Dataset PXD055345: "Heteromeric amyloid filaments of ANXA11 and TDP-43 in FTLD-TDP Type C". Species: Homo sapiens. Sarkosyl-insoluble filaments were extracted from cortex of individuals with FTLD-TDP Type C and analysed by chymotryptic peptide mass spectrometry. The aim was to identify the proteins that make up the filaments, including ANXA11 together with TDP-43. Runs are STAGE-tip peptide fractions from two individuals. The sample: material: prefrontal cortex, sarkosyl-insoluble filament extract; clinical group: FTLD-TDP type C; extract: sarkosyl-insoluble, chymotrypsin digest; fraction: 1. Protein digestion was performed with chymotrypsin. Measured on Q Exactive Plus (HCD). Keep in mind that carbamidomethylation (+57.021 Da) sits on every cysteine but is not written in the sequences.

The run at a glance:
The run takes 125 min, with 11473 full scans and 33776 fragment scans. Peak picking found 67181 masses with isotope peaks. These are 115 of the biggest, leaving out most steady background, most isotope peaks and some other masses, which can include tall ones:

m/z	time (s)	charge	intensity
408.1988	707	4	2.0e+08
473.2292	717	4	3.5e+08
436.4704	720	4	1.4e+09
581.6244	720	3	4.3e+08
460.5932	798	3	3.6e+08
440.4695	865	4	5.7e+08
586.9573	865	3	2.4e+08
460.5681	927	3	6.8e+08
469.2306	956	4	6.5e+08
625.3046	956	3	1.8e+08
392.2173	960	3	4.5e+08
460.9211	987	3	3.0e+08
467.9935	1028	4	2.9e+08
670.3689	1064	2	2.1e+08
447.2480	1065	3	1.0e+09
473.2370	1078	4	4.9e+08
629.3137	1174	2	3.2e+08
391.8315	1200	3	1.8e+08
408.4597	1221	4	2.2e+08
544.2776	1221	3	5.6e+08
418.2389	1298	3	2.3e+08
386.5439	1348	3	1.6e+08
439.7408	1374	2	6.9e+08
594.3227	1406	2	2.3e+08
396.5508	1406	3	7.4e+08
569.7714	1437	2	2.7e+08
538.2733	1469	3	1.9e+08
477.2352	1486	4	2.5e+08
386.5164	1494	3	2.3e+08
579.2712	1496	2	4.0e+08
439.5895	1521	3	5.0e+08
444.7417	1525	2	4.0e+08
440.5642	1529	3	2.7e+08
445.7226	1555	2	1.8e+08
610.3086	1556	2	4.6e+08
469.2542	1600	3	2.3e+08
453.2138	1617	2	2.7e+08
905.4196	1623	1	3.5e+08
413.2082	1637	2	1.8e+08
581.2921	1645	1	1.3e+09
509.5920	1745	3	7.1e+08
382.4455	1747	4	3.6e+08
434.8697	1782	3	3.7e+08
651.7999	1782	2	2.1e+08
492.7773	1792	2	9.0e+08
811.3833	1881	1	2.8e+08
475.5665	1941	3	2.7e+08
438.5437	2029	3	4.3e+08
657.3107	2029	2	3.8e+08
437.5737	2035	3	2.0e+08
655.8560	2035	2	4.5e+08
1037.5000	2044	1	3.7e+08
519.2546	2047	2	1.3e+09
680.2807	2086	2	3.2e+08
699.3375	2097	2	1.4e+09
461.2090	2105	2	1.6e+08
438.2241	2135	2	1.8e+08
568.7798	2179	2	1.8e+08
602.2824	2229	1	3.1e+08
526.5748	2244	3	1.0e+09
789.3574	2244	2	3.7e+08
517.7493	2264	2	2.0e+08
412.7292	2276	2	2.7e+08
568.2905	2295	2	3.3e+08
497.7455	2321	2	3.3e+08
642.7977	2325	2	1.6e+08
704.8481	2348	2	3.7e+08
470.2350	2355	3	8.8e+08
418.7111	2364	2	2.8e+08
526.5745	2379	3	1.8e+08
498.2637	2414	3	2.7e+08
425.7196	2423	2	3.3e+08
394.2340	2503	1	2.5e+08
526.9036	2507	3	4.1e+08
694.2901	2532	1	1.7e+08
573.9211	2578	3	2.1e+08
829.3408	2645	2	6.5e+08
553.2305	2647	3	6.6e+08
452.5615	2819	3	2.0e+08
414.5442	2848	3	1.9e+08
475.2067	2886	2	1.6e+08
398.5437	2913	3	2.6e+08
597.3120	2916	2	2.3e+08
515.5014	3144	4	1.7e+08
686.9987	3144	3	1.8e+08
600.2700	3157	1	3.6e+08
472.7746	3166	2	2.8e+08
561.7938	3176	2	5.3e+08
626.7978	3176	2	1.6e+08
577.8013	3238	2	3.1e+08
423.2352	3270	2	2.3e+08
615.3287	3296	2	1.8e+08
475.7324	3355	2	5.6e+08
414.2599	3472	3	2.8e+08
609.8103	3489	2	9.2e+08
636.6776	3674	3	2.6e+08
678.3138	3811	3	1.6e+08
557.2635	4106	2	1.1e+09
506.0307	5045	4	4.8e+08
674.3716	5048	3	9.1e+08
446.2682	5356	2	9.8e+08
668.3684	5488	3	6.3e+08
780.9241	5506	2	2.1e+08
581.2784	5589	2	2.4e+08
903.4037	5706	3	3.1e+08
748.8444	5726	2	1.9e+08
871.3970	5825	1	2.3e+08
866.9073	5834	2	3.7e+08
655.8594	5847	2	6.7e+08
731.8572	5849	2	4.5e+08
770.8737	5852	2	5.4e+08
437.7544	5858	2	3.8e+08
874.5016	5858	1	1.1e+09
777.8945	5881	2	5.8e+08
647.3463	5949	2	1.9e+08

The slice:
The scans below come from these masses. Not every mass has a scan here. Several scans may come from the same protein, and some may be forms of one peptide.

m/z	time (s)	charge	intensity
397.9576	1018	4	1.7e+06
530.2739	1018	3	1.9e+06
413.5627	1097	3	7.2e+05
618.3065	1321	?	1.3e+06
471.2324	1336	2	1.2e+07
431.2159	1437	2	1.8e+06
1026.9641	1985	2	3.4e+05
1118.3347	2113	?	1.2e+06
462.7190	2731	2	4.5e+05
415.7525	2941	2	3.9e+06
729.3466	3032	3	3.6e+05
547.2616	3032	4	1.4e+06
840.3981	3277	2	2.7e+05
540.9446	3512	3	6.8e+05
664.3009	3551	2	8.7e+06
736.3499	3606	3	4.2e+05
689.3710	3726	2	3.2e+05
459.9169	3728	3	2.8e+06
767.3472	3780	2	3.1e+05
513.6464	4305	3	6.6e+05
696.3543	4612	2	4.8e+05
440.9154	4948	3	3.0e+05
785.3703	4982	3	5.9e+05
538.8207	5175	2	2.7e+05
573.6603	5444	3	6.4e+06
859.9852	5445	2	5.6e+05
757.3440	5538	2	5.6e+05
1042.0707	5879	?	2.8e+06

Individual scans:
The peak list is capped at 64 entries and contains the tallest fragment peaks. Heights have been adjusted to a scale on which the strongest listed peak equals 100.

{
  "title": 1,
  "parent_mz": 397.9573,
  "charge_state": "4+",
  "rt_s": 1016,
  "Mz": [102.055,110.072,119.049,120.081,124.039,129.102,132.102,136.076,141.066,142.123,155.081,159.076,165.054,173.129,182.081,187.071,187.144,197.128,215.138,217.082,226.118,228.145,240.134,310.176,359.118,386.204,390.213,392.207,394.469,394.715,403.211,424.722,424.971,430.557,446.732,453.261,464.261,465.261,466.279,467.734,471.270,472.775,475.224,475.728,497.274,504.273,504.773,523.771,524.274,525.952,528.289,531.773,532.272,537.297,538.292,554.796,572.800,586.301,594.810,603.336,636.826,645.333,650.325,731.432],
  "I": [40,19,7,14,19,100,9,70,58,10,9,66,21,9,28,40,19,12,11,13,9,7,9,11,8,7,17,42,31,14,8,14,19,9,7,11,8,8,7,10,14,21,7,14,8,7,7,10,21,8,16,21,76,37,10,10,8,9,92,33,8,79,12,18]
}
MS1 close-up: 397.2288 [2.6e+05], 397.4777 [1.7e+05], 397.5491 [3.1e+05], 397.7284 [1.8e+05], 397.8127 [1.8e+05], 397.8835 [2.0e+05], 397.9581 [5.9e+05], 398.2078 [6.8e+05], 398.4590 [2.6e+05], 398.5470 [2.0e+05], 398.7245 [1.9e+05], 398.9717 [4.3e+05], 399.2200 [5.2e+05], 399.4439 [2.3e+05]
ID: GELTDENVKHRKY - 99%
Source protein: Vacuolar protein sorting-associated protein VTA1 homolog (VTA1, Q9NP79)
What each peak is: 102.055 -> Imm-E, 110.072 -> Imm-H, 136.076 -> Imm-Y, 159.076 -> a2, 182.081 -> y1, 187.071 -> b2, 187.144 -> internal-LT-28, 197.128 -> internal-LT-18, 215.138 -> internal-LT, 217.082 -> internal-TD, 310.176 -> y2, 359.118 -> internal-DEN, 430.557 -> y10(3+), 464.261 -> y7-17(2+), 466.279 -> y3, 472.775 -> y7(2+), 528.289 -> y8-18(2+), 537.297 -> y8(2+), 594.810 -> y9(2+), 603.336 -> y4, 636.826 -> y10-17(2+), 645.333 -> y10(2+), 731.432 -> y5

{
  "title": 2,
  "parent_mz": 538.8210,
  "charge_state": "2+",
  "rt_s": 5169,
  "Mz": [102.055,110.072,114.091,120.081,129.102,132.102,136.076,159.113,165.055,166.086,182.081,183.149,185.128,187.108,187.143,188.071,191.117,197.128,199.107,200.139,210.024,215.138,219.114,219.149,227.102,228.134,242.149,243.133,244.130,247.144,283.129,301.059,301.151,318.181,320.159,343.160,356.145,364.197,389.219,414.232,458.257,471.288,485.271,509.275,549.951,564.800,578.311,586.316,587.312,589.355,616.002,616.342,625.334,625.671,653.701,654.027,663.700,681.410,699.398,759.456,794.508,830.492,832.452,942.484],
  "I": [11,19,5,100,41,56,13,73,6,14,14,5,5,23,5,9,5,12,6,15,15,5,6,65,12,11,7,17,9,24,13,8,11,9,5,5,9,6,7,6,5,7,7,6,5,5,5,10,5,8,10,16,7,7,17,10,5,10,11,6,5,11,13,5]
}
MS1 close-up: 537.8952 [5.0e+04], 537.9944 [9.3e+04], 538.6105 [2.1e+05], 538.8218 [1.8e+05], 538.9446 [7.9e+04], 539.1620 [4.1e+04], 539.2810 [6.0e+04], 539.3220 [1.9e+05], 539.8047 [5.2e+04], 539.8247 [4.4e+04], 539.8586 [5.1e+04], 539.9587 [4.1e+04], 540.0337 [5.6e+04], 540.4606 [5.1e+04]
ID: VFAAVKDTIL - 95%
Source protein: Guanine nucleotide-binding protein G(q) subunit alpha (GNAQ, P50148) (or a close relative)
What each peak is: 114.091 -> y1-18, 120.081 -> Imm-F, 132.102 -> y1, 219.149 -> a2, 242.149 -> internal-AAV, 247.144 -> b2, 318.181 -> b3, 389.219 -> b4, 414.232 -> internal-AVKD, 589.355 -> y5, 759.456 -> y7, 830.492 -> y8, 832.452 -> b8

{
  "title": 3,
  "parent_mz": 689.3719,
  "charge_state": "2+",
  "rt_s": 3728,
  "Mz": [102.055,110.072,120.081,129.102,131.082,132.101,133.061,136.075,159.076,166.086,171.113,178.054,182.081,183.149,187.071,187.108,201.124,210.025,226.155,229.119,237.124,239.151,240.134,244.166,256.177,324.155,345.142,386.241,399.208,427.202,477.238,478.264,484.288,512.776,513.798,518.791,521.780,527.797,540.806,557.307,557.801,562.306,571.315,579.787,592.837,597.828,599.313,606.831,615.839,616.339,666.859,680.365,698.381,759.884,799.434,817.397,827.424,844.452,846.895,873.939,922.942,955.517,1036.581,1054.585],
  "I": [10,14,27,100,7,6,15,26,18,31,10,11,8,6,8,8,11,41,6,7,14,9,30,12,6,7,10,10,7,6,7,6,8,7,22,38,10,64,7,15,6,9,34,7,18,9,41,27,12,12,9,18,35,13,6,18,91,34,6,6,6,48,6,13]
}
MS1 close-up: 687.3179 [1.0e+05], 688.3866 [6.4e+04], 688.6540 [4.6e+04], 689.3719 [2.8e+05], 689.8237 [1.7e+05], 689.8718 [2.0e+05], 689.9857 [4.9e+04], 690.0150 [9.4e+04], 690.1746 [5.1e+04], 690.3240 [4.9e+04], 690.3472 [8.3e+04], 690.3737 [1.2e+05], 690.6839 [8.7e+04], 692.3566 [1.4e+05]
ID: VREVDVEKVSAF - 99%
Source protein: Guanine nucleotide-binding protein G(q) subunit alpha (GNAQ, P50148)
What each peak is: 102.055 -> Imm-E, 120.081 -> Imm-F, 131.082 -> internal-SA-28, 159.076 -> internal-SA, 166.086 -> y1, 187.108 -> internal-VS, 201.124 -> internal-EV-28, 229.119 -> internal-EV, 237.124 -> y2, 239.151 -> b2-17, 256.177 -> b2, 324.155 -> y3, 386.241 -> internal-KVSA, 478.264 -> b8(2+), 484.288 -> b4, 518.791 -> b9-18(2+), 527.797 -> b9(2+), 562.306 -> b10-18(2+), 571.315 -> b10(2+), 597.828 -> b11-18(2+), 599.313 -> b5, 606.831 -> b11(2+), 680.365 -> y6, 698.381 -> b6, 799.434 -> a7, 827.424 -> b7, 955.517 -> b8, 1036.581 -> b9-18, 1054.585 -> b9

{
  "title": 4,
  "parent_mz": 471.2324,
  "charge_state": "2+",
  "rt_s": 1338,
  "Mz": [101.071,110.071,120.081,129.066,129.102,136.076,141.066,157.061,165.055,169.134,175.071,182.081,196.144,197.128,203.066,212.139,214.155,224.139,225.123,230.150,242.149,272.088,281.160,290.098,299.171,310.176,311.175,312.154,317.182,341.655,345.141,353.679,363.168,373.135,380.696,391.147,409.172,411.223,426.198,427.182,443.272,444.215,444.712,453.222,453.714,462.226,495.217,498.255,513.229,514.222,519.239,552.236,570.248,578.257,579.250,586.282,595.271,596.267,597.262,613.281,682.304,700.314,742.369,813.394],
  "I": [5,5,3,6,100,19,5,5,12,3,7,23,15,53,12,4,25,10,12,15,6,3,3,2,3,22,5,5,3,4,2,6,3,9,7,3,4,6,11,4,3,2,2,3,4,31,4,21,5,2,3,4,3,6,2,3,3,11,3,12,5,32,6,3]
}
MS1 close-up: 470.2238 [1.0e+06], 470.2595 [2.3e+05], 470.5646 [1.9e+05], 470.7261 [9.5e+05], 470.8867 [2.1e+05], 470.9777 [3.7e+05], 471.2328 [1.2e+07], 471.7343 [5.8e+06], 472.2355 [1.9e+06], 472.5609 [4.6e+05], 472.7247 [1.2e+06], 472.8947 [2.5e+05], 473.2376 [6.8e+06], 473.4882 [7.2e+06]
ID: QLSDSTKY - 99%
Source protein: Guanine nucleotide-binding protein G(q) subunit alpha (GNAQ, P50148)
What each peak is: 101.071 -> a1, 136.076 -> Imm-Y, 175.071 -> internal-SD-28, 182.081 -> y1, 203.066 -> internal-SD, 212.139 -> internal-TK-18, 214.155 -> a2, 224.139 -> b2-18, 225.123 -> b2-17, 230.150 -> internal-TK, 242.149 -> b2, 272.088 -> internal-SDS-18, 290.098 -> internal-SDS, 299.171 -> internal-STK-18, 310.176 -> y2, 311.175 -> b3-18, 312.154 -> b3-17, 317.182 -> internal-STK, 341.655 -> y6-18(2+), 380.696 -> b7(2+), 391.147 -> internal-SDST, 411.223 -> y3, 426.198 -> b4-18, 427.182 -> b4-17, 462.226 -> precursor-18(2+), 498.255 -> y4, 513.229 -> b5-18, 595.271 -> y5-18, 613.281 -> y5, 682.304 -> y6-18, 700.314 -> y6, 742.369 -> b7-18, 813.394 -> y7

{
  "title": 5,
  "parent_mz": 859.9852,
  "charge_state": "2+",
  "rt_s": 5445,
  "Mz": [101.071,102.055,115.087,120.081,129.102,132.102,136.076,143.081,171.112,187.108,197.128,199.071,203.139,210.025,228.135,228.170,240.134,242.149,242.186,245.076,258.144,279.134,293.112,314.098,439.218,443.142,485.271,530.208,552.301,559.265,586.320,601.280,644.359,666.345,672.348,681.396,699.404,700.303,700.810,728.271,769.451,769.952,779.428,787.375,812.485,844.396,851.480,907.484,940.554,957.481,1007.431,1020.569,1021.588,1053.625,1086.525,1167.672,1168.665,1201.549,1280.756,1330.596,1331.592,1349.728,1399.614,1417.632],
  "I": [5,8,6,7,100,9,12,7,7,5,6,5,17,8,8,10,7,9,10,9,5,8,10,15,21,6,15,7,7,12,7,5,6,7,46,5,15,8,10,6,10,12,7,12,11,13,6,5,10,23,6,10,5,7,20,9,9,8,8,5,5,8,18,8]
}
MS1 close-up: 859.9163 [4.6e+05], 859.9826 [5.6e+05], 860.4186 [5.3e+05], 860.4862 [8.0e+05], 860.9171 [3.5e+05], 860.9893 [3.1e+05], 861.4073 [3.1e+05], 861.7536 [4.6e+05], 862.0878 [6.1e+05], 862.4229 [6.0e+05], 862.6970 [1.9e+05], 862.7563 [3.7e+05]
ID: AAVKDTILQLNLKEY - 99%
Source protein: Guanine nucleotide-binding protein G(q) subunit alpha (GNAQ, P50148) (or a close relative)
What each peak is: 101.071 -> Imm-Q, 102.055 -> Imm-E, 115.087 -> a2, 136.076 -> Imm-Y, 143.081 -> b2, 242.149 -> b3, 293.112 -> y2-18, 439.218 -> y3, 485.271 -> b5, 552.301 -> y4, 586.320 -> b6, 666.345 -> y5, 681.396 -> b7-18, 699.404 -> b7, 769.451 -> b14(2+), 769.952 -> b14(2+) iso1, 779.428 -> y6, 812.485 -> b8, 851.480 -> precursor-17(2+), 907.484 -> y7, 1020.569 -> y8, 1053.625 -> b10, 1167.672 -> b11, 1168.665 -> b11 iso1, 1280.756 -> b12, 1349.728 -> y11

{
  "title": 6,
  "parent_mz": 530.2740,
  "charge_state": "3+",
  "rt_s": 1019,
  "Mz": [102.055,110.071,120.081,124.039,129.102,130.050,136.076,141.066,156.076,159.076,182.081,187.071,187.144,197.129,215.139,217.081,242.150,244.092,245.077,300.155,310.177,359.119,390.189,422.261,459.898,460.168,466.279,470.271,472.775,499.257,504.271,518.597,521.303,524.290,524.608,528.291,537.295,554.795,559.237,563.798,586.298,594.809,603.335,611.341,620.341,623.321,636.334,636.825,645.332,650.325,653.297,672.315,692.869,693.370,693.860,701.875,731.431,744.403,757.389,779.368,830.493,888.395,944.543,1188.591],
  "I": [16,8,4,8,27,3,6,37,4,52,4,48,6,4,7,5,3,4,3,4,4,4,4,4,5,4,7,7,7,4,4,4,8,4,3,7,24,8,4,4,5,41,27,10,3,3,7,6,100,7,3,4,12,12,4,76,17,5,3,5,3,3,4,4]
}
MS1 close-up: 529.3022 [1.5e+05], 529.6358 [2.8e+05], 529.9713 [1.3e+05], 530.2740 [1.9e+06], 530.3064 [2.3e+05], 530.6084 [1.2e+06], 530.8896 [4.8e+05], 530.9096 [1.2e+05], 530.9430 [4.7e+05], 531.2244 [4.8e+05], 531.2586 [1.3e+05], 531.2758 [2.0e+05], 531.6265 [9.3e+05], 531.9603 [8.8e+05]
The same neutral mass as scan 1, at another charge and at about the same time. Recurring here: that scan's y2, y3, y4, y5, y7(2+), y8(2+), y9(2+) and y10(2+).
ID: GELTDENVKHRKY - 99%
Source protein: Vacuolar protein sorting-associated protein VTA1 homolog (VTA1, Q9NP79)
What each peak is: 102.055 -> Imm-E, 110.071 -> Imm-H, 136.076 -> Imm-Y, 159.076 -> a2, 182.081 -> y1, 187.071 -> b2, 187.144 -> internal-LT-28, 197.129 -> internal-LT-18, 215.139 -> internal-LT, 217.081 -> internal-TD, 244.092 -> internal-EN, 245.077 -> internal-DE, 300.155 -> b3, 310.177 -> y2, 359.119 -> internal-DEN, 422.261 -> internal-KHR, 460.168 -> internal-TDEN, 466.279 -> y3, 472.775 -> y7(2+), 528.291 -> y8-18(2+), 537.295 -> y8(2+), 586.298 -> y9-17(2+), 594.809 -> y9(2+), 603.335 -> y4, 636.334 -> y10-18(2+), 636.825 -> y10-17(2+), 645.332 -> y10(2+), 692.869 -> y11-18(2+), 693.370 -> y11-18(2+) iso1, 701.875 -> y11(2+), 731.431 -> y5, 757.389 -> y12-18(2+), 830.493 -> y6, 944.543 -> y7

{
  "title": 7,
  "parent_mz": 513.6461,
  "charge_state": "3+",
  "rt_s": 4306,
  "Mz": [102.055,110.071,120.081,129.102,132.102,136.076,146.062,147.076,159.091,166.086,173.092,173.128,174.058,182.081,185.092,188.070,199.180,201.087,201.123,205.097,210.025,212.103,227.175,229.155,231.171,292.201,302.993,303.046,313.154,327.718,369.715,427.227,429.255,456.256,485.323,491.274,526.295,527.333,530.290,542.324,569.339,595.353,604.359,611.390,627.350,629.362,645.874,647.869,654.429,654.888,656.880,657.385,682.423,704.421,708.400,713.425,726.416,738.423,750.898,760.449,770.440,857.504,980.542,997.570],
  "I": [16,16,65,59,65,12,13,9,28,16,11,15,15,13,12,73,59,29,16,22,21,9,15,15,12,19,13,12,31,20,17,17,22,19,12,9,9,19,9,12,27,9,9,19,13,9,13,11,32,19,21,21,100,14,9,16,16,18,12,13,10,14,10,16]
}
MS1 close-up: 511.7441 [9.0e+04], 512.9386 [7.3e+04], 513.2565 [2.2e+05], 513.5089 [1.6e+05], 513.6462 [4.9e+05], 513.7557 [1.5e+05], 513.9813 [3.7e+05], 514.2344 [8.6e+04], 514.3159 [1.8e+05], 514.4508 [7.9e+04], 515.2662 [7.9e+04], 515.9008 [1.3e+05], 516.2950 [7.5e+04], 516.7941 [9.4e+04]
ID: LLERVAPSGGKVTVL - 99%
Source protein: Methylthioribose-1-phosphate isomerase (MRI1, Q9BV20)
What each peak is: 102.055 -> Imm-E, 132.102 -> y1, 199.180 -> a2, 227.175 -> b2, 231.171 -> y2, 427.227 -> internal-PSGGK, 429.255 -> y9(2+), 456.256 -> y10-17(2+), 526.295 -> internal-PSGGKV, 595.353 -> b12-18(2+), 604.359 -> b12(2+), 611.390 -> b5, 645.874 -> b13-18(2+), 647.869 -> y13-18(2+), 654.429 -> a6, 654.888 -> b13(2+), 656.880 -> y13(2+), 657.385 -> y13(2+) iso1, 682.423 -> b6, 704.421 -> b14(2+), 713.425 -> y14(2+), 760.449 -> y8, 857.504 -> y9, 980.542 -> b10

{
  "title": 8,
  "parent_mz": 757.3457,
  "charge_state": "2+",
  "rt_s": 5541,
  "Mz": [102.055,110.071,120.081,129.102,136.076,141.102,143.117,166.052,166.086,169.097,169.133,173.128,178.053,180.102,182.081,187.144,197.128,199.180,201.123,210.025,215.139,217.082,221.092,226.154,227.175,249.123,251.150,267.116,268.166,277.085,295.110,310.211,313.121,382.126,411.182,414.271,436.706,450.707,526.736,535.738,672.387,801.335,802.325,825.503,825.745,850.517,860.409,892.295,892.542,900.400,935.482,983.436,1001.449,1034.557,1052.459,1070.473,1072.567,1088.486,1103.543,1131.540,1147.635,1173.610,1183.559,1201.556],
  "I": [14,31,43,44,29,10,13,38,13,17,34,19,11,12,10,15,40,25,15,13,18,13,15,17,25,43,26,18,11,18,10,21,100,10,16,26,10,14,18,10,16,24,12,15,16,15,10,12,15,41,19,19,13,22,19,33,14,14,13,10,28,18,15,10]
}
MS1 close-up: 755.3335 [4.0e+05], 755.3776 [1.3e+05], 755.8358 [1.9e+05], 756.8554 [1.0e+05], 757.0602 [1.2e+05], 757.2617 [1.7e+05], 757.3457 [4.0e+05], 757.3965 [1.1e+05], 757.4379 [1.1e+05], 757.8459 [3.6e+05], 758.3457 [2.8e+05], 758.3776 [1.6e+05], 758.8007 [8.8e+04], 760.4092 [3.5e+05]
ID: IHCFENVTSIM(+15.99)F - 99%
Source protein: Guanine nucleotide-binding protein G(q) subunit alpha (GNAQ, P50148) (or a close relative)
What each peak is: 102.055 -> Imm-E, 110.071 -> Imm-H, 120.081 -> Imm-F, 166.086 -> y1, 249.123 -> y2-64, 251.150 -> b2, 295.110 -> y2-18, 313.121 -> y2, 411.182 -> b3, 450.707 -> b7(2+), 535.738 -> b9-18(2+), 801.335 -> b6, 900.400 -> b7, 983.436 -> b8-18, 1001.449 -> b8, 1070.473 -> b9-18, 1088.486 -> b9, 1183.559 -> b10-18, 1201.556 -> b10

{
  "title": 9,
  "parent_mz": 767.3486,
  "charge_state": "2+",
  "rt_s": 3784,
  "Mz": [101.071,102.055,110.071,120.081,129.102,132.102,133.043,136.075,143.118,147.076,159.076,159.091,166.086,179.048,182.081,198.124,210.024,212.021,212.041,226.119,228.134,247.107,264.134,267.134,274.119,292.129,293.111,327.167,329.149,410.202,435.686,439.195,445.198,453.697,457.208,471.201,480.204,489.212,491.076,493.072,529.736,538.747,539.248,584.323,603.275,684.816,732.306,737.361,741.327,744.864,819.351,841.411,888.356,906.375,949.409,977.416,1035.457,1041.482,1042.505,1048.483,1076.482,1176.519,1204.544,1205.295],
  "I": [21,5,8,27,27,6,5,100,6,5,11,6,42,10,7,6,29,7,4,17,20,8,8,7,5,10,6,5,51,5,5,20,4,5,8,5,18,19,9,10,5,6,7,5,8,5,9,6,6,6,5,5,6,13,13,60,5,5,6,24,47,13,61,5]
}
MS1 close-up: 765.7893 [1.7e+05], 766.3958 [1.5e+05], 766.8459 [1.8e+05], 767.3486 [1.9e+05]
ID: SERTEESSAVQYF selected as M+1 - 99%
Source protein: Histone-arginine methyltransferase CARM1 (CARM1, Q86X55)
What each peak is: 101.071 -> Imm-Q, 102.055 -> Imm-E, 120.081 -> Imm-F, 136.075 -> Imm-Y, 159.076 -> internal-SA, 166.086 -> y1, 228.134 -> internal-VQ, 264.134 -> internal-QY-28, 292.129 -> internal-QY, 329.149 -> y2, 439.195 -> y3-18, 453.697 -> b8(2+), 457.208 -> y3, 480.204 -> b9-18(2+), 489.212 -> b9(2+), 529.736 -> b10-18(2+), 538.747 -> b10(2+), 539.248 -> y4-17, 603.275 -> b5, 732.306 -> b6, 819.351 -> b7, 906.375 -> b8, 977.416 -> b9, 1048.483 -> a10, 1076.482 -> b10, 1204.544 -> b11

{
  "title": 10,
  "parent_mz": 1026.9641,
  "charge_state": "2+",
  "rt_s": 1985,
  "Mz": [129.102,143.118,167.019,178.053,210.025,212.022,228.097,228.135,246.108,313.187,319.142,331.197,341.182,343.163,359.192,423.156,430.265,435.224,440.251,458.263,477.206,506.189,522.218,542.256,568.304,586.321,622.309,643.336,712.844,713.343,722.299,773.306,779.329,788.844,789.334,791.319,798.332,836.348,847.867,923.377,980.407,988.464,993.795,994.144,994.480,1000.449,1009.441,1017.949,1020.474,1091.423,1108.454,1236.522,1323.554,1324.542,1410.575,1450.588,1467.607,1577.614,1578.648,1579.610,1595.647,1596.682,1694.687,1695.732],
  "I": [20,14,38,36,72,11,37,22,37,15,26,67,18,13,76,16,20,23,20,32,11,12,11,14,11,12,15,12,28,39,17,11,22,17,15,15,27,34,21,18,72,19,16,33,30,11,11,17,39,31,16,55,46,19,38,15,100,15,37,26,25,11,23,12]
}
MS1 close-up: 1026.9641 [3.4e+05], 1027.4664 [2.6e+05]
ID: STGIVQGSSGAQGSGGGSTSAHY - 99%
Source protein: Histone-arginine methyltransferase CARM1 (CARM1, Q86X55)
What each peak is: 228.097 -> b3-18, 228.135 -> internal-VQ, 246.108 -> b3, 319.142 -> y2, 331.197 -> a4, 341.182 -> b4-18, 359.192 -> b4, 430.265 -> a5, 440.251 -> b5-18, 458.263 -> b5, 477.206 -> y4, 568.304 -> b6-18, 586.321 -> b6, 643.336 -> b7, 713.343 -> b8-17, 722.299 -> y7, 779.329 -> y8, 789.334 -> y18-18(2+), 798.332 -> y18(2+), 836.348 -> y9, 847.867 -> y19(2+), 923.377 -> y10, 980.407 -> y11, 1017.949 -> precursor-18(2+), 1091.423 -> y12-17, 1108.454 -> y12, 1236.522 -> y14, 1323.554 -> y15, 1410.575 -> y16, 1450.588 -> y17-17, 1467.607 -> y17, 1578.648 -> y18-17, 1595.647 -> y18

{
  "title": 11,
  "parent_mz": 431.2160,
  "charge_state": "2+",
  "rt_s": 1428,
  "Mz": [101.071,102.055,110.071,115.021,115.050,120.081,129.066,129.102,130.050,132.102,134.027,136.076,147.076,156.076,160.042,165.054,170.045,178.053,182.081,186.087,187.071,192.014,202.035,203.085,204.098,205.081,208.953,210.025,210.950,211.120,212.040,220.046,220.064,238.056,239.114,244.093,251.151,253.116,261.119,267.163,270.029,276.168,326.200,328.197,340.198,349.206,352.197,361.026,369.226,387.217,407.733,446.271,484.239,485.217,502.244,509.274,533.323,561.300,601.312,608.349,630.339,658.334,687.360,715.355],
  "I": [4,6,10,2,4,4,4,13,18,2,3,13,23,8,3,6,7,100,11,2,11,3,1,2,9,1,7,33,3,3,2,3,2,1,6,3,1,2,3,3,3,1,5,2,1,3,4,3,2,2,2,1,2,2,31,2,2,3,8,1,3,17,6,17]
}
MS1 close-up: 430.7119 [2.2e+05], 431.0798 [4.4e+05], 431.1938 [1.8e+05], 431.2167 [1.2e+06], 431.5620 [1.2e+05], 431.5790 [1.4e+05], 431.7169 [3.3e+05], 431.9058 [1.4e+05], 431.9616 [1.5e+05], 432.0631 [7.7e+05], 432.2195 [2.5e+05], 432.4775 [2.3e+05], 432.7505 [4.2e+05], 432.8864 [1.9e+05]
ID: RMVDVGGQ - 99%
Source protein: Guanine nucleotide-binding protein G(q) subunit alpha (GNAQ, P50148) (or a close relative)
What each peak is: 101.071 -> Imm-Q, 129.066 -> y1-18, 130.050 -> y1-17, 147.076 -> y1, 186.087 -> y2-18, 187.071 -> y2-17, 204.098 -> y2, 244.093 -> y3-17, 261.119 -> y3, 387.217 -> b3, 484.239 -> b4-18, 485.217 -> b4-17, 502.244 -> b4, 601.312 -> b5, 630.339 -> a6, 658.334 -> b6, 687.360 -> a7, 715.355 -> b7

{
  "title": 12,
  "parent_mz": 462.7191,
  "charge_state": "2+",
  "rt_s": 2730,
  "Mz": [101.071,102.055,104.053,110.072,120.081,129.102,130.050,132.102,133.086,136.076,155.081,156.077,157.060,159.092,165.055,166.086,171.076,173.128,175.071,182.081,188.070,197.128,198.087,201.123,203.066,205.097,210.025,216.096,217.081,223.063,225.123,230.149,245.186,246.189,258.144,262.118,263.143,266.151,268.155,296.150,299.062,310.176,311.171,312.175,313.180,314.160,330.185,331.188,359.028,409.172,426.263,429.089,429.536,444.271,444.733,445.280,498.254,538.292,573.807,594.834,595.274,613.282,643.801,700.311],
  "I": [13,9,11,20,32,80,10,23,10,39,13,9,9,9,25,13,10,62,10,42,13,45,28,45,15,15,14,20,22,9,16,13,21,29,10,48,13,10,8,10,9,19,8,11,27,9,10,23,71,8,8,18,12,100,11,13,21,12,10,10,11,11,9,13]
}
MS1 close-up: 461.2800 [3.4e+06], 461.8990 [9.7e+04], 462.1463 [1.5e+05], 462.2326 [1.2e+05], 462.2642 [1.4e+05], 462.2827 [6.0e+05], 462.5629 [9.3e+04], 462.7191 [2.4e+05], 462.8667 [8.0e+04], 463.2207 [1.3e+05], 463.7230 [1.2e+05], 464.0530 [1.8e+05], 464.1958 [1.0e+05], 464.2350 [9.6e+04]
Against scan 4, this peptide measures about 17.03 Da lighter. The peaks in common include that scan's y1, y2, y4, y5 and y6. Moved by the same mass: that scan's b2 to 225.123.
ID: (-17.03)-QLSDSTKY - 99%
Source protein: Guanine nucleotide-binding protein G(q) subunit alpha (GNAQ, P50148)
What each peak is: 101.071 -> Imm-Q, 136.076 -> Imm-Y, 182.081 -> y1, 197.128 -> a2, 225.123 -> b2, 310.176 -> y2, 409.172 -> b4-18, 498.254 -> y4, 595.274 -> y5-18, 613.282 -> y5, 700.311 -> y6

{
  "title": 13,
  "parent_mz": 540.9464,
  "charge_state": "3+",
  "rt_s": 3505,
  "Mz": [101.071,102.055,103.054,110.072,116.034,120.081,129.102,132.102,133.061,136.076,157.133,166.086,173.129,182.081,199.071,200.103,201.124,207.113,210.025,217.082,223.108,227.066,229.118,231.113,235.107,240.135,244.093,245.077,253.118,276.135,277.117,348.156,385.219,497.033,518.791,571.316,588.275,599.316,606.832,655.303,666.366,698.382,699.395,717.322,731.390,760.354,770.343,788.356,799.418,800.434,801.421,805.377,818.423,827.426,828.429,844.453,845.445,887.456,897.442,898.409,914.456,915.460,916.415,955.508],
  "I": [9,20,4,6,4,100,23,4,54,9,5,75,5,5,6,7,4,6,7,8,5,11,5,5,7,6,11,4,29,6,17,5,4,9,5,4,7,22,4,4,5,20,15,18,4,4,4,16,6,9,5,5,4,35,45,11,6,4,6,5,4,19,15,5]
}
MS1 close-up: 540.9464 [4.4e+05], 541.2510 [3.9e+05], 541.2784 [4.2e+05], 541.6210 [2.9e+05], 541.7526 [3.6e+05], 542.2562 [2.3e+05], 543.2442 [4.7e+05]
Relative to scan 3, the neutral mass is about 243.09 Da heavier. The peaks in common include that scan's b5, b6, b7, b10(2+) and b11(2+).
ID: VREVDVEKVSAFEN - 99%
Source protein: Guanine nucleotide-binding protein G(q) subunit alpha (GNAQ, P50148)
What each peak is: 102.055 -> Imm-E, 116.034 -> y1-17, 120.081 -> b2-17(2+), 133.061 -> y1, 244.093 -> y2-18, 245.077 -> y2-17, 348.156 -> internal-AFE, 385.219 -> b3, 518.791 -> b9-18(2+), 571.316 -> b10(2+), 599.316 -> b5, 606.832 -> b11(2+), 698.382 -> b6, 827.426 -> b7

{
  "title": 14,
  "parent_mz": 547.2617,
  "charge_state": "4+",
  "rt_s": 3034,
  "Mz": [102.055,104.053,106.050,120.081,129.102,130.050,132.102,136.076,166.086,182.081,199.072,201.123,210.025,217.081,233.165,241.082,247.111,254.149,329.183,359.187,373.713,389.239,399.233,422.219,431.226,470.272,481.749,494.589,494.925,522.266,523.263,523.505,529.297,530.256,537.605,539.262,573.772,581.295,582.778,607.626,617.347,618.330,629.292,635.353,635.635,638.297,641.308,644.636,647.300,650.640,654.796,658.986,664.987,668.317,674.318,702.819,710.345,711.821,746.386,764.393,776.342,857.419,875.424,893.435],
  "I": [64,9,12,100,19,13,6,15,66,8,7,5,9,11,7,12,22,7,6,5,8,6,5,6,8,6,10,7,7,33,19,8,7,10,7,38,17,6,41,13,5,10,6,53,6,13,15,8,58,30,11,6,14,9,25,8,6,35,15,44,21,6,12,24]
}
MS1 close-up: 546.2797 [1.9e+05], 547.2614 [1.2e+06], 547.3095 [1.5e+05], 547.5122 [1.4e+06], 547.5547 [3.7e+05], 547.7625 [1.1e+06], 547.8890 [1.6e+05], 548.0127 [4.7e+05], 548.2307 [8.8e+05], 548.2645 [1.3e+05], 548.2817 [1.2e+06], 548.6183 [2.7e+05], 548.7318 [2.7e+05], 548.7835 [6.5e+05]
ID: MARKMKDTDSEEEIREAF - 99%
Source protein: Calmodulin-1 (CALM1, P0DP23)
What each peak is: 102.055 -> Imm-E, 104.053 -> Imm-M, 120.081 -> Imm-F, 166.086 -> y1, 199.072 -> internal-DT-18, 217.081 -> internal-DT, 359.187 -> b3, 373.713 -> b6(2+), 399.233 -> internal-EIR, 422.219 -> b7-18(2+), 431.226 -> b7(2+), 470.272 -> internal-IREA, 481.749 -> b8(2+), 522.266 -> y4, 530.256 -> b9-18(2+), 539.262 -> b9(2+), 573.772 -> b10-18(2+), 582.778 -> b10(2+), 607.626 -> b15(3+), 617.347 -> y5-18, 635.353 -> y5, 638.297 -> b11-18(2+), 647.300 -> b11(2+), 650.640 -> b16(3+), 674.318 -> b17(3+), 702.819 -> b12-18(2+), 711.821 -> b12(2+), 746.386 -> y6-18, 764.393 -> y6, 776.342 -> b13(2+), 875.424 -> y7-18, 893.435 -> y7

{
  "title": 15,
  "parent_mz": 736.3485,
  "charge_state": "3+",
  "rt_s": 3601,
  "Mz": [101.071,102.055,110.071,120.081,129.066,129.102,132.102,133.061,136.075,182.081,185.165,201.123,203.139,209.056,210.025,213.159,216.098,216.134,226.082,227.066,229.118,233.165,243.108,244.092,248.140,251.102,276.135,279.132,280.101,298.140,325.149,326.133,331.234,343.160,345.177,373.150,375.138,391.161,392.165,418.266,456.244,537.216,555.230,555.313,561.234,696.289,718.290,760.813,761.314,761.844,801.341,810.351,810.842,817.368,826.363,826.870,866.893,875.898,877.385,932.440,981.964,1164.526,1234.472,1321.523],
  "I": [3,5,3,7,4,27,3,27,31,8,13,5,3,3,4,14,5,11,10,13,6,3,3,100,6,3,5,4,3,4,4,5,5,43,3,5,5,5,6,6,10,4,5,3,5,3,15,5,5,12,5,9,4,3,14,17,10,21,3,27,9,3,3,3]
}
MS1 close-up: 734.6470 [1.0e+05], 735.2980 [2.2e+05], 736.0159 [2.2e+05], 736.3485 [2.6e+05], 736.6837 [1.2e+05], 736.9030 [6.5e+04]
ID: DQVLVESDNENRMEESKAL selected as M+1 - 99%
Source protein: Guanine nucleotide-binding protein G(q) subunit alpha (GNAQ, P50148) (or a close relative)
What each peak is: 101.071 -> Imm-Q, 102.055 -> Imm-E, 132.102 -> y1, 185.165 -> internal-VL-28, 201.123 -> y4-17(2+), 203.139 -> y2, 213.159 -> internal-VL, 216.098 -> a2, 216.134 -> internal-SK, 226.082 -> b2-18, 227.066 -> b2-17, 229.118 -> internal-VE, 244.092 -> b2, 325.149 -> b3-18, 326.133 -> b3-17, 331.234 -> y3, 343.160 -> b3, 345.177 -> internal-ESK, 418.266 -> y4, 456.244 -> b4, 555.313 -> b5, 761.844 -> y13(2+), 826.363 -> y14(2+), 826.870 -> y14(2+) iso1, 866.893 -> y15-18(2+), 875.898 -> y15(2+), 932.440 -> y16(2+)

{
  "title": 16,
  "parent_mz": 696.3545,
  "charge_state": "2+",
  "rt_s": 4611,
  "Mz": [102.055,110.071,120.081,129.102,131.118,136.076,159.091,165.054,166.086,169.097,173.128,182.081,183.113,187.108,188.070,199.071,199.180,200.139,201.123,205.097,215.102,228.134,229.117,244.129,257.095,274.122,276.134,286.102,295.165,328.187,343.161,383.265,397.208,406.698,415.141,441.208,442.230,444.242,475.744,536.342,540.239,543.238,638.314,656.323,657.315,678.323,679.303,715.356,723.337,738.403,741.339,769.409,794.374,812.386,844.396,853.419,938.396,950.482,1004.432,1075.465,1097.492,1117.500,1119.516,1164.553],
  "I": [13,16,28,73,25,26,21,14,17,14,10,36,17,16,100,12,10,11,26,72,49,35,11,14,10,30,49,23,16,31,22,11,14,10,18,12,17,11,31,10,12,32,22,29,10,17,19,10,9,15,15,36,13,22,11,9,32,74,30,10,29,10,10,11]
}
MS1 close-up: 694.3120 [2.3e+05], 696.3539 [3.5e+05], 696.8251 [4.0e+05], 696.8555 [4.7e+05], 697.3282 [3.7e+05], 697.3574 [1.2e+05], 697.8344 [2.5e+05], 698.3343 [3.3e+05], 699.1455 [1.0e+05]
ID: VDLNPDSDKIIY - 99%
Source protein: Guanine nucleotide-binding protein G(q) subunit alpha (GNAQ, P50148) (or a close relative)
What each peak is: 136.076 -> Imm-Y, 182.081 -> y1, 187.108 -> a2, 215.102 -> b2, 295.165 -> y2, 328.187 -> b3, 343.161 -> internal-DLN, 442.230 -> b4, 444.242 -> internal-SDKI, 475.744 -> y8(2+), 536.342 -> y4, 543.238 -> internal-PDSDK, 638.314 -> y11-17(2+), 656.323 -> internal-PDSDKI, 723.337 -> b7-18, 738.403 -> y6, 741.339 -> b7, 950.482 -> y8

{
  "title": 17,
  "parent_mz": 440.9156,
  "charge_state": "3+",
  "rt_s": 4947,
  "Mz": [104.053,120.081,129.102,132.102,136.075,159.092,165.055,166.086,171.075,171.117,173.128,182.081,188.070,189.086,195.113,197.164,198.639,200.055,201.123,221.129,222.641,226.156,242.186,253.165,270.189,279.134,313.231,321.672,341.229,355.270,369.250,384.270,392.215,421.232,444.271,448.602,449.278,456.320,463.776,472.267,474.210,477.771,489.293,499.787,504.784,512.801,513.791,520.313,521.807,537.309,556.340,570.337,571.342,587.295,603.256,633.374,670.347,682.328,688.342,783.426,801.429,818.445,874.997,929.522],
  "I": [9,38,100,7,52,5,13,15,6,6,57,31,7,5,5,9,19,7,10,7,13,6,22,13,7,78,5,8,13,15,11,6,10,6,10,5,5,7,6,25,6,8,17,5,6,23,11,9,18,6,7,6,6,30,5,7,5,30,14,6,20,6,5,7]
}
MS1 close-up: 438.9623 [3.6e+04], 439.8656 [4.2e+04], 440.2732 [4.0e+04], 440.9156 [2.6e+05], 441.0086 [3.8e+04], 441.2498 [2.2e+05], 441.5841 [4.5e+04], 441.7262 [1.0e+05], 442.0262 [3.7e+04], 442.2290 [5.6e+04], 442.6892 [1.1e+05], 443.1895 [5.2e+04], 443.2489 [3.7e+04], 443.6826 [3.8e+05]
ID: IRAMDTLKIPY - 99%
Source protein: Guanine nucleotide-binding protein G(q) subunit alpha (GNAQ, P50148)
What each peak is: 104.053 -> Imm-M, 136.075 -> Imm-Y, 171.117 -> b3(2+), 182.081 -> y1, 242.186 -> internal-LK, 253.165 -> b2-17, 270.189 -> b2, 279.134 -> y2, 313.231 -> a3, 341.229 -> b3, 355.270 -> internal-LKI, 392.215 -> y3, 444.271 -> a4, 456.320 -> internal-TLKI, 472.267 -> b4, 474.210 -> internal-RAMD, 512.801 -> b9-18(2+), 520.313 -> y4, 521.807 -> b9(2+), 570.337 -> b10(2+), 587.295 -> b5, 688.342 -> b6, 801.429 -> b7, 929.522 -> b8

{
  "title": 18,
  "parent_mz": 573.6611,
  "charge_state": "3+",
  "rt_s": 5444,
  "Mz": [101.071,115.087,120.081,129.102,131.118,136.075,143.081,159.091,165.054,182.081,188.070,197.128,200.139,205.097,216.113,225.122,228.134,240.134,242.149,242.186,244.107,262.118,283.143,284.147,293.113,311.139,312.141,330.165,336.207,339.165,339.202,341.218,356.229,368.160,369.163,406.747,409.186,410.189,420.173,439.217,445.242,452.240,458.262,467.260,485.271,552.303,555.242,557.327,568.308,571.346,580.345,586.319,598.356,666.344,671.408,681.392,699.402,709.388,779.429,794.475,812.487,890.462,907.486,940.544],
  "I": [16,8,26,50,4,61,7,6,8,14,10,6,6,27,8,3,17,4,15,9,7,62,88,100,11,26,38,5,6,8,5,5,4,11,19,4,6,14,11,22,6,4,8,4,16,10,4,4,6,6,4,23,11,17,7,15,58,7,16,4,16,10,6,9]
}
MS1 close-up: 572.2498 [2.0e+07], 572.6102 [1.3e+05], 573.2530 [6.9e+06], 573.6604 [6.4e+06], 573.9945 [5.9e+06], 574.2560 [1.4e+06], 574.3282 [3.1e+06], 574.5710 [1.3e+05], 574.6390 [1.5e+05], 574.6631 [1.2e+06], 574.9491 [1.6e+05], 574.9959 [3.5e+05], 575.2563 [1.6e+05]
The same neutral mass as scan 5, at another charge and at about the same time. The peaks in common include that scan's b6, b7, b8, y3, y4, y5, y6 and y7.
ID: AAVKDTILQLNLKEY - 99%
Source protein: Guanine nucleotide-binding protein G(q) subunit alpha (GNAQ, P50148) (or a close relative)
What each peak is: 101.071 -> Imm-Q, 115.087 -> a2, 136.075 -> Imm-Y, 143.081 -> b2, 182.081 -> y1, 242.149 -> b3, 293.113 -> y2-18, 330.165 -> internal-DTI, 341.218 -> internal-LNL, 356.229 -> internal-NLK, 406.747 -> b8(2+), 439.217 -> y3, 445.242 -> y7-18(2+), 458.262 -> internal-KDTI, 467.260 -> b5-18, 485.271 -> b5, 552.303 -> y4, 568.308 -> b6-18, 586.319 -> b6, 666.344 -> y5, 671.408 -> a7, 681.392 -> b7-18, 699.402 -> b7, 779.429 -> y6, 794.475 -> b8-18, 812.487 -> b8, 890.462 -> y7-17, 907.486 -> y7, 940.544 -> b9

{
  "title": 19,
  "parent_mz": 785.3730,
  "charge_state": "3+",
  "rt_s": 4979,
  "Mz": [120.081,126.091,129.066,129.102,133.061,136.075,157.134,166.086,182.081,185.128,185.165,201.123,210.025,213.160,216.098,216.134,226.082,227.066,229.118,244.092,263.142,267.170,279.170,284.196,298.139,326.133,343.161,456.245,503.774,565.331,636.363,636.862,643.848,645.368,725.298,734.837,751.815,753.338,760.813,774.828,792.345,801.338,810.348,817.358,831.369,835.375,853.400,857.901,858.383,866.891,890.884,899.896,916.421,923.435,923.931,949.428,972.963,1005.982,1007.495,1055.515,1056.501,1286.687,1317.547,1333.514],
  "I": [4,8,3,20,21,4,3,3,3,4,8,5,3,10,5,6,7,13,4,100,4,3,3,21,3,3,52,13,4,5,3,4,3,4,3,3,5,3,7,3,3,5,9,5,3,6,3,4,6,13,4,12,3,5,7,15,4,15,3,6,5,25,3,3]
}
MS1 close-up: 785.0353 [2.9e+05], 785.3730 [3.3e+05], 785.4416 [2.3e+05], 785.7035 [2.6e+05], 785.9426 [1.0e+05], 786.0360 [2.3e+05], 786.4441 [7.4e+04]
ID: DQVLVESDNENRMEESKALF selected as M+1 - 90%
Source protein: Guanine nucleotide-binding protein G(q) subunit alpha (GNAQ, P50148) (or a close relative)
What each peak is: 120.081 -> Imm-F, 157.134 -> internal-AL-28, 166.086 -> y1, 185.128 -> internal-AL, 185.165 -> internal-VL-28, 201.123 -> internal-VE-28, 213.160 -> internal-VL, 216.098 -> a2, 216.134 -> internal-SK, 226.082 -> b2-18, 227.066 -> b2-17, 229.118 -> internal-VE, 244.092 -> b2, 279.170 -> y2, 326.133 -> b3-17, 343.161 -> b3, 456.245 -> b4, 565.331 -> y5, 835.375 -> y14(2+), 890.884 -> y15-18(2+), 899.896 -> y15(2+), 949.428 -> y16(2+), 1005.982 -> y17(2+), 1055.515 -> y18(2+)

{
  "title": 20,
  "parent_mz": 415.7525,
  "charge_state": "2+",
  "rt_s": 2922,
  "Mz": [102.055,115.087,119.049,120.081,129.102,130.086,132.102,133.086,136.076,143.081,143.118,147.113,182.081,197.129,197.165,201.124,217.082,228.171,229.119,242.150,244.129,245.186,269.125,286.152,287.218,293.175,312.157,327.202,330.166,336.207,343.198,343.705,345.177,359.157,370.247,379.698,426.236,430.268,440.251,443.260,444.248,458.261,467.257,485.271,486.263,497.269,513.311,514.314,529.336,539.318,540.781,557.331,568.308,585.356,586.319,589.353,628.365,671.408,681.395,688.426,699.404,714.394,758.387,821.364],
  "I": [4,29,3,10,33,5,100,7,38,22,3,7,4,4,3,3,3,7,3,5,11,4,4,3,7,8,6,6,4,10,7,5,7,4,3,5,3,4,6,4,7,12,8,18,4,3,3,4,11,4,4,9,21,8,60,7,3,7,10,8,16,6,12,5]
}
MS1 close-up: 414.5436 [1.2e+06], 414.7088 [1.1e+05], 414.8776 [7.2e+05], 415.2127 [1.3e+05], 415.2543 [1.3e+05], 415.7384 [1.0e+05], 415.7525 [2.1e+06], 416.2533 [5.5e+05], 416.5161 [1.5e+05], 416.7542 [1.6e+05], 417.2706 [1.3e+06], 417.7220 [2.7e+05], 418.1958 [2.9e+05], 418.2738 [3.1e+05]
Relative to scan 2, this peptide measures about 246.14 Da lighter. Shared peaks include scan 2's y1 and y5. Moved by the same mass: that scan's b4 to 143.081 (b2 here), b8 to 586.319 (b6 here).
ID: AAVKDTIL - 99%
Source protein: Guanine nucleotide-binding protein G(q) subunit alpha (GNAQ, P50148) (or a close relative)
What each peak is: 115.087 -> a2, 132.102 -> y1, 143.081 -> b2, 217.082 -> internal-DT, 228.171 -> internal-VK, 242.150 -> b3, 244.129 -> internal-KD, 245.186 -> y2, 312.157 -> internal-DTI-18, 330.166 -> internal-DTI, 343.198 -> internal-VKD, 345.177 -> internal-KDT, 370.247 -> b4, 444.248 -> internal-VKDT, 458.261 -> internal-KDTI, 467.257 -> b5-18, 485.271 -> b5, 568.308 -> b6-18, 586.319 -> b6, 589.353 -> y5, 671.408 -> a7, 681.395 -> b7-18, 688.426 -> y6, 699.404 -> b7

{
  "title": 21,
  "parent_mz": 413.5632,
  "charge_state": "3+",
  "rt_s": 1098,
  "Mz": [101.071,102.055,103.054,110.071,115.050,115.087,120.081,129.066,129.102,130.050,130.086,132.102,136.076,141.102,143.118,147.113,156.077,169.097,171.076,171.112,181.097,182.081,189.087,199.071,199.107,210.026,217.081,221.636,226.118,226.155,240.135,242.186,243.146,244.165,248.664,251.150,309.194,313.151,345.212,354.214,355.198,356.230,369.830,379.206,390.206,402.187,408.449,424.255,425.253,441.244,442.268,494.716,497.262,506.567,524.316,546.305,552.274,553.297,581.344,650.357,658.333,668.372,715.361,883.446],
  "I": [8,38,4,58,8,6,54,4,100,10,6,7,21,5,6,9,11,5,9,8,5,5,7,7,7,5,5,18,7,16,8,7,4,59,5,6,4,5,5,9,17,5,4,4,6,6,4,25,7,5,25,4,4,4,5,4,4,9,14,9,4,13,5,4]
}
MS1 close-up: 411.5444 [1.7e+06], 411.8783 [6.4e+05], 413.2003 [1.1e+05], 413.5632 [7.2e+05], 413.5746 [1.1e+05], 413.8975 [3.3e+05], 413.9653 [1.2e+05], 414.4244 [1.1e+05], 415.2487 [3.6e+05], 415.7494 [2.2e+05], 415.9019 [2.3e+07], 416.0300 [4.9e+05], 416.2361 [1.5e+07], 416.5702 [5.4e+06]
ID: GGLKPAGSEPTPK - 99%
Source protein: Electrogenic aspartate/glutamate antiporter SLC25A12, mitochondrial (SLC25A12, O75746)
What each peak is: 102.055 -> Imm-E, 115.050 -> b2, 129.102 -> y1-18, 130.086 -> y1-17, 147.113 -> y1, 221.636 -> y4(2+), 226.118 -> internal-PAG, 226.155 -> y2-18, 244.165 -> y2, 313.151 -> internal-PAGS, 345.212 -> y3, 354.214 -> internal-KPAG, 356.230 -> b4, 390.206 -> b9-18(2+), 424.255 -> y4-18, 442.268 -> y4, 524.316 -> b6, 553.297 -> y5-18, 581.344 -> b7, 650.357 -> b8-18, 658.333 -> y6, 668.372 -> b8, 715.361 -> y7, 883.446 -> y9

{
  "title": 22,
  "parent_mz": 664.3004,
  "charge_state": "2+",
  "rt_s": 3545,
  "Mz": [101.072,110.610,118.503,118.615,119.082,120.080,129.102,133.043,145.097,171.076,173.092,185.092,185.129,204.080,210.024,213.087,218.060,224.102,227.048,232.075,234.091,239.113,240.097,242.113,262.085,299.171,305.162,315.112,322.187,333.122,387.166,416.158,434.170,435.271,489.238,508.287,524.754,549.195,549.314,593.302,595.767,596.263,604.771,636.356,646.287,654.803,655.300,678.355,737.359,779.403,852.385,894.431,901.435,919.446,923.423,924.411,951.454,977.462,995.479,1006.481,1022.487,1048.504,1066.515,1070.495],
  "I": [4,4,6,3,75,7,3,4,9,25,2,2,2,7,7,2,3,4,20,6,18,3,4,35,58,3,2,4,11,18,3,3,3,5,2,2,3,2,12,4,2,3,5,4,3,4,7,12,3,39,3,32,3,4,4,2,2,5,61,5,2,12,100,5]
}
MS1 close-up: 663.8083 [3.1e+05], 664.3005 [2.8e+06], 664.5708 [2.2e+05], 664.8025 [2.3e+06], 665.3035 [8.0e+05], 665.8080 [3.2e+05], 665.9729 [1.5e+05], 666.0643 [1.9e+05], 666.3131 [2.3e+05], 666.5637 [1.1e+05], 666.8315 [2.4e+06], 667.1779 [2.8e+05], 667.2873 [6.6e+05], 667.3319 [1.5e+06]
ID: TCATDTENIRF - 99%
Source protein: Guanine nucleotide-binding protein G(q) subunit alpha (GNAQ, P50148) (or a close relative)
What each peak is: 120.080 -> Imm-F, 133.043 -> Imm-C(cam), 145.097 -> internal-AT-28, 173.092 -> internal-AT, 204.080 -> internal-CA-28, 232.075 -> internal-CA, 234.091 -> a2, 262.085 -> b2, 305.162 -> y2-17, 315.112 -> b3-18, 322.187 -> y2, 333.122 -> b3, 416.158 -> b4-18, 434.170 -> b4, 435.271 -> y3, 489.238 -> y8-18(2+), 524.754 -> y9-18(2+), 549.195 -> b5, 549.314 -> y4, 604.771 -> y10-18(2+), 655.300 -> precursor-18(2+), 678.355 -> y5, 779.403 -> y6, 894.431 -> y7, 977.462 -> y8-18, 995.479 -> y8, 1048.504 -> y9-18, 1066.515 -> y9

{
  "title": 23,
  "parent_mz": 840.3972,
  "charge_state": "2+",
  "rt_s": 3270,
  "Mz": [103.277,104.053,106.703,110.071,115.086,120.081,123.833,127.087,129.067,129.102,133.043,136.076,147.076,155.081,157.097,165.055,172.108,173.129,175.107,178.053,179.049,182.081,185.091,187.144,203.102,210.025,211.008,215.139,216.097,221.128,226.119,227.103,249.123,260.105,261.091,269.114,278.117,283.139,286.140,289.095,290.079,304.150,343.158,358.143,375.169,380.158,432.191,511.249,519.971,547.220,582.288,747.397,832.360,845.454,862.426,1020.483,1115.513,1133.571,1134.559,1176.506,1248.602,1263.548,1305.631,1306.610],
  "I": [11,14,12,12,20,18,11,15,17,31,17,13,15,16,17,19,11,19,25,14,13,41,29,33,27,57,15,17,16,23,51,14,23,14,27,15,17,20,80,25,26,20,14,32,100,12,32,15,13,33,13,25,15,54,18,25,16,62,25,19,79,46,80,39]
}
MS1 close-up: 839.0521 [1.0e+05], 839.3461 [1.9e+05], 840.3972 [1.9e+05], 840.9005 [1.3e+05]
ID: TTTISSRDGTLDGPQM - 99%
Source protein: Methylthioribose-1-phosphate isomerase (MRI1, Q9BV20)
What each peak is: 104.053 -> Imm-M, 127.087 -> internal-GP-28, 155.081 -> internal-GP, 175.107 -> a2, 185.091 -> b2-18, 187.144 -> internal-TI-28, 203.102 -> b2, 215.139 -> internal-TI, 226.119 -> internal-PQ, 260.105 -> y2-18, 261.091 -> y2-17, 278.117 -> y2, 283.139 -> internal-GPQ, 286.140 -> b3-18, 304.150 -> b3, 358.143 -> y3-17, 375.169 -> y3, 432.191 -> y4, 547.220 -> y5, 747.397 -> b7, 862.426 -> b8, 1020.483 -> b10, 1133.571 -> b11, 1248.602 -> b12, 1263.548 -> y12, 1305.631 -> b13

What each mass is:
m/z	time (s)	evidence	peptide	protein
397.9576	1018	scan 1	GELTDENVKHRKY	VTA1
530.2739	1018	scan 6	GELTDENVKHRKY	VTA1
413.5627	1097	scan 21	GGLKPAGSEPTPK	SLC25A12
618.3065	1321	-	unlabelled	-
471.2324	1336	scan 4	QLSDSTKY	GNAQ
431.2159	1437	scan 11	RMVDVGGQ	GNAQ (or a close relative)
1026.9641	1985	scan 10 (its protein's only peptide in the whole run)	STGIVQGSSGAQGSGGGSTSAHY	CARM1 (rests on one peptide)
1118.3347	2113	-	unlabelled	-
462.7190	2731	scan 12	(-17.03)-QLSDSTKY	GNAQ
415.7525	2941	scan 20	AAVKDTIL	GNAQ (or a close relative)
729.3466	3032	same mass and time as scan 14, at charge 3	MARKMKDTDSEEEIREAF	CALM1
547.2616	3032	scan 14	MARKMKDTDSEEEIREAF	CALM1
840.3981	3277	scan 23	TTTISSRDGTLDGPQM	MRI1
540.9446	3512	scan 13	VREVDVEKVSAFEN	GNAQ
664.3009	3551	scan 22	TCATDTENIRF	GNAQ (or a close relative)
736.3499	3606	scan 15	DQVLVESDNENRMEESKAL selected as M+1	GNAQ (or a close relative)
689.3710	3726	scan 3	VREVDVEKVSAF	GNAQ
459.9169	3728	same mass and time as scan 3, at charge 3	VREVDVEKVSAF	GNAQ
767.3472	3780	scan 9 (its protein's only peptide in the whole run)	SERTEESSAVQYF selected as M+1	CARM1 (rests on one peptide)
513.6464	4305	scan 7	LLERVAPSGGKVTVL	MRI1
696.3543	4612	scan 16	VDLNPDSDKIIY	GNAQ (or a close relative)
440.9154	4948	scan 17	IRAMDTLKIPY	GNAQ
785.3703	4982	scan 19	DQVLVESDNENRMEESKALF selected as M+1	GNAQ (or a close relative)
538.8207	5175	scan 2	VFAAVKDTIL	GNAQ (or a close relative)
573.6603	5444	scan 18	AAVKDTILQLNLKEY	GNAQ (or a close relative)
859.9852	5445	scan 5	AAVKDTILQLNLKEY	GNAQ (or a close relative)
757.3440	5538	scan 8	IHCFENVTSIM(+15.99)F	GNAQ (or a close relative)
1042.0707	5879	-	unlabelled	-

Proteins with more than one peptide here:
- Scans 2, 3, 4, 5, 8, 11, 12, 13, 15, 16, 17, 18, 19, 20 and 22: 13 peptides of Guanine nucleotide-binding protein G(q) subunit alpha (GNAQ, P50148). These scans cover residues 91-101, 113-126, 152-159, 202-209, 217-228, 236-255, 314-325 and 329-356 of its 359 residues. 9 of the peptides could also come from a close relative.
- Scans 7 and 23: 2 peptides of Methylthioribose-1-phosphate isomerase (MRI1, Q9BV20). These scans cover residues 151-165 and 354-369 of its 369 residues.
- Scans 9 and 10: 2 peptides of Histone-arginine methyltransferase CARM1 (CARM1, Q86X55). These scans cover residues 138-150 and 556-578 of its 608 residues.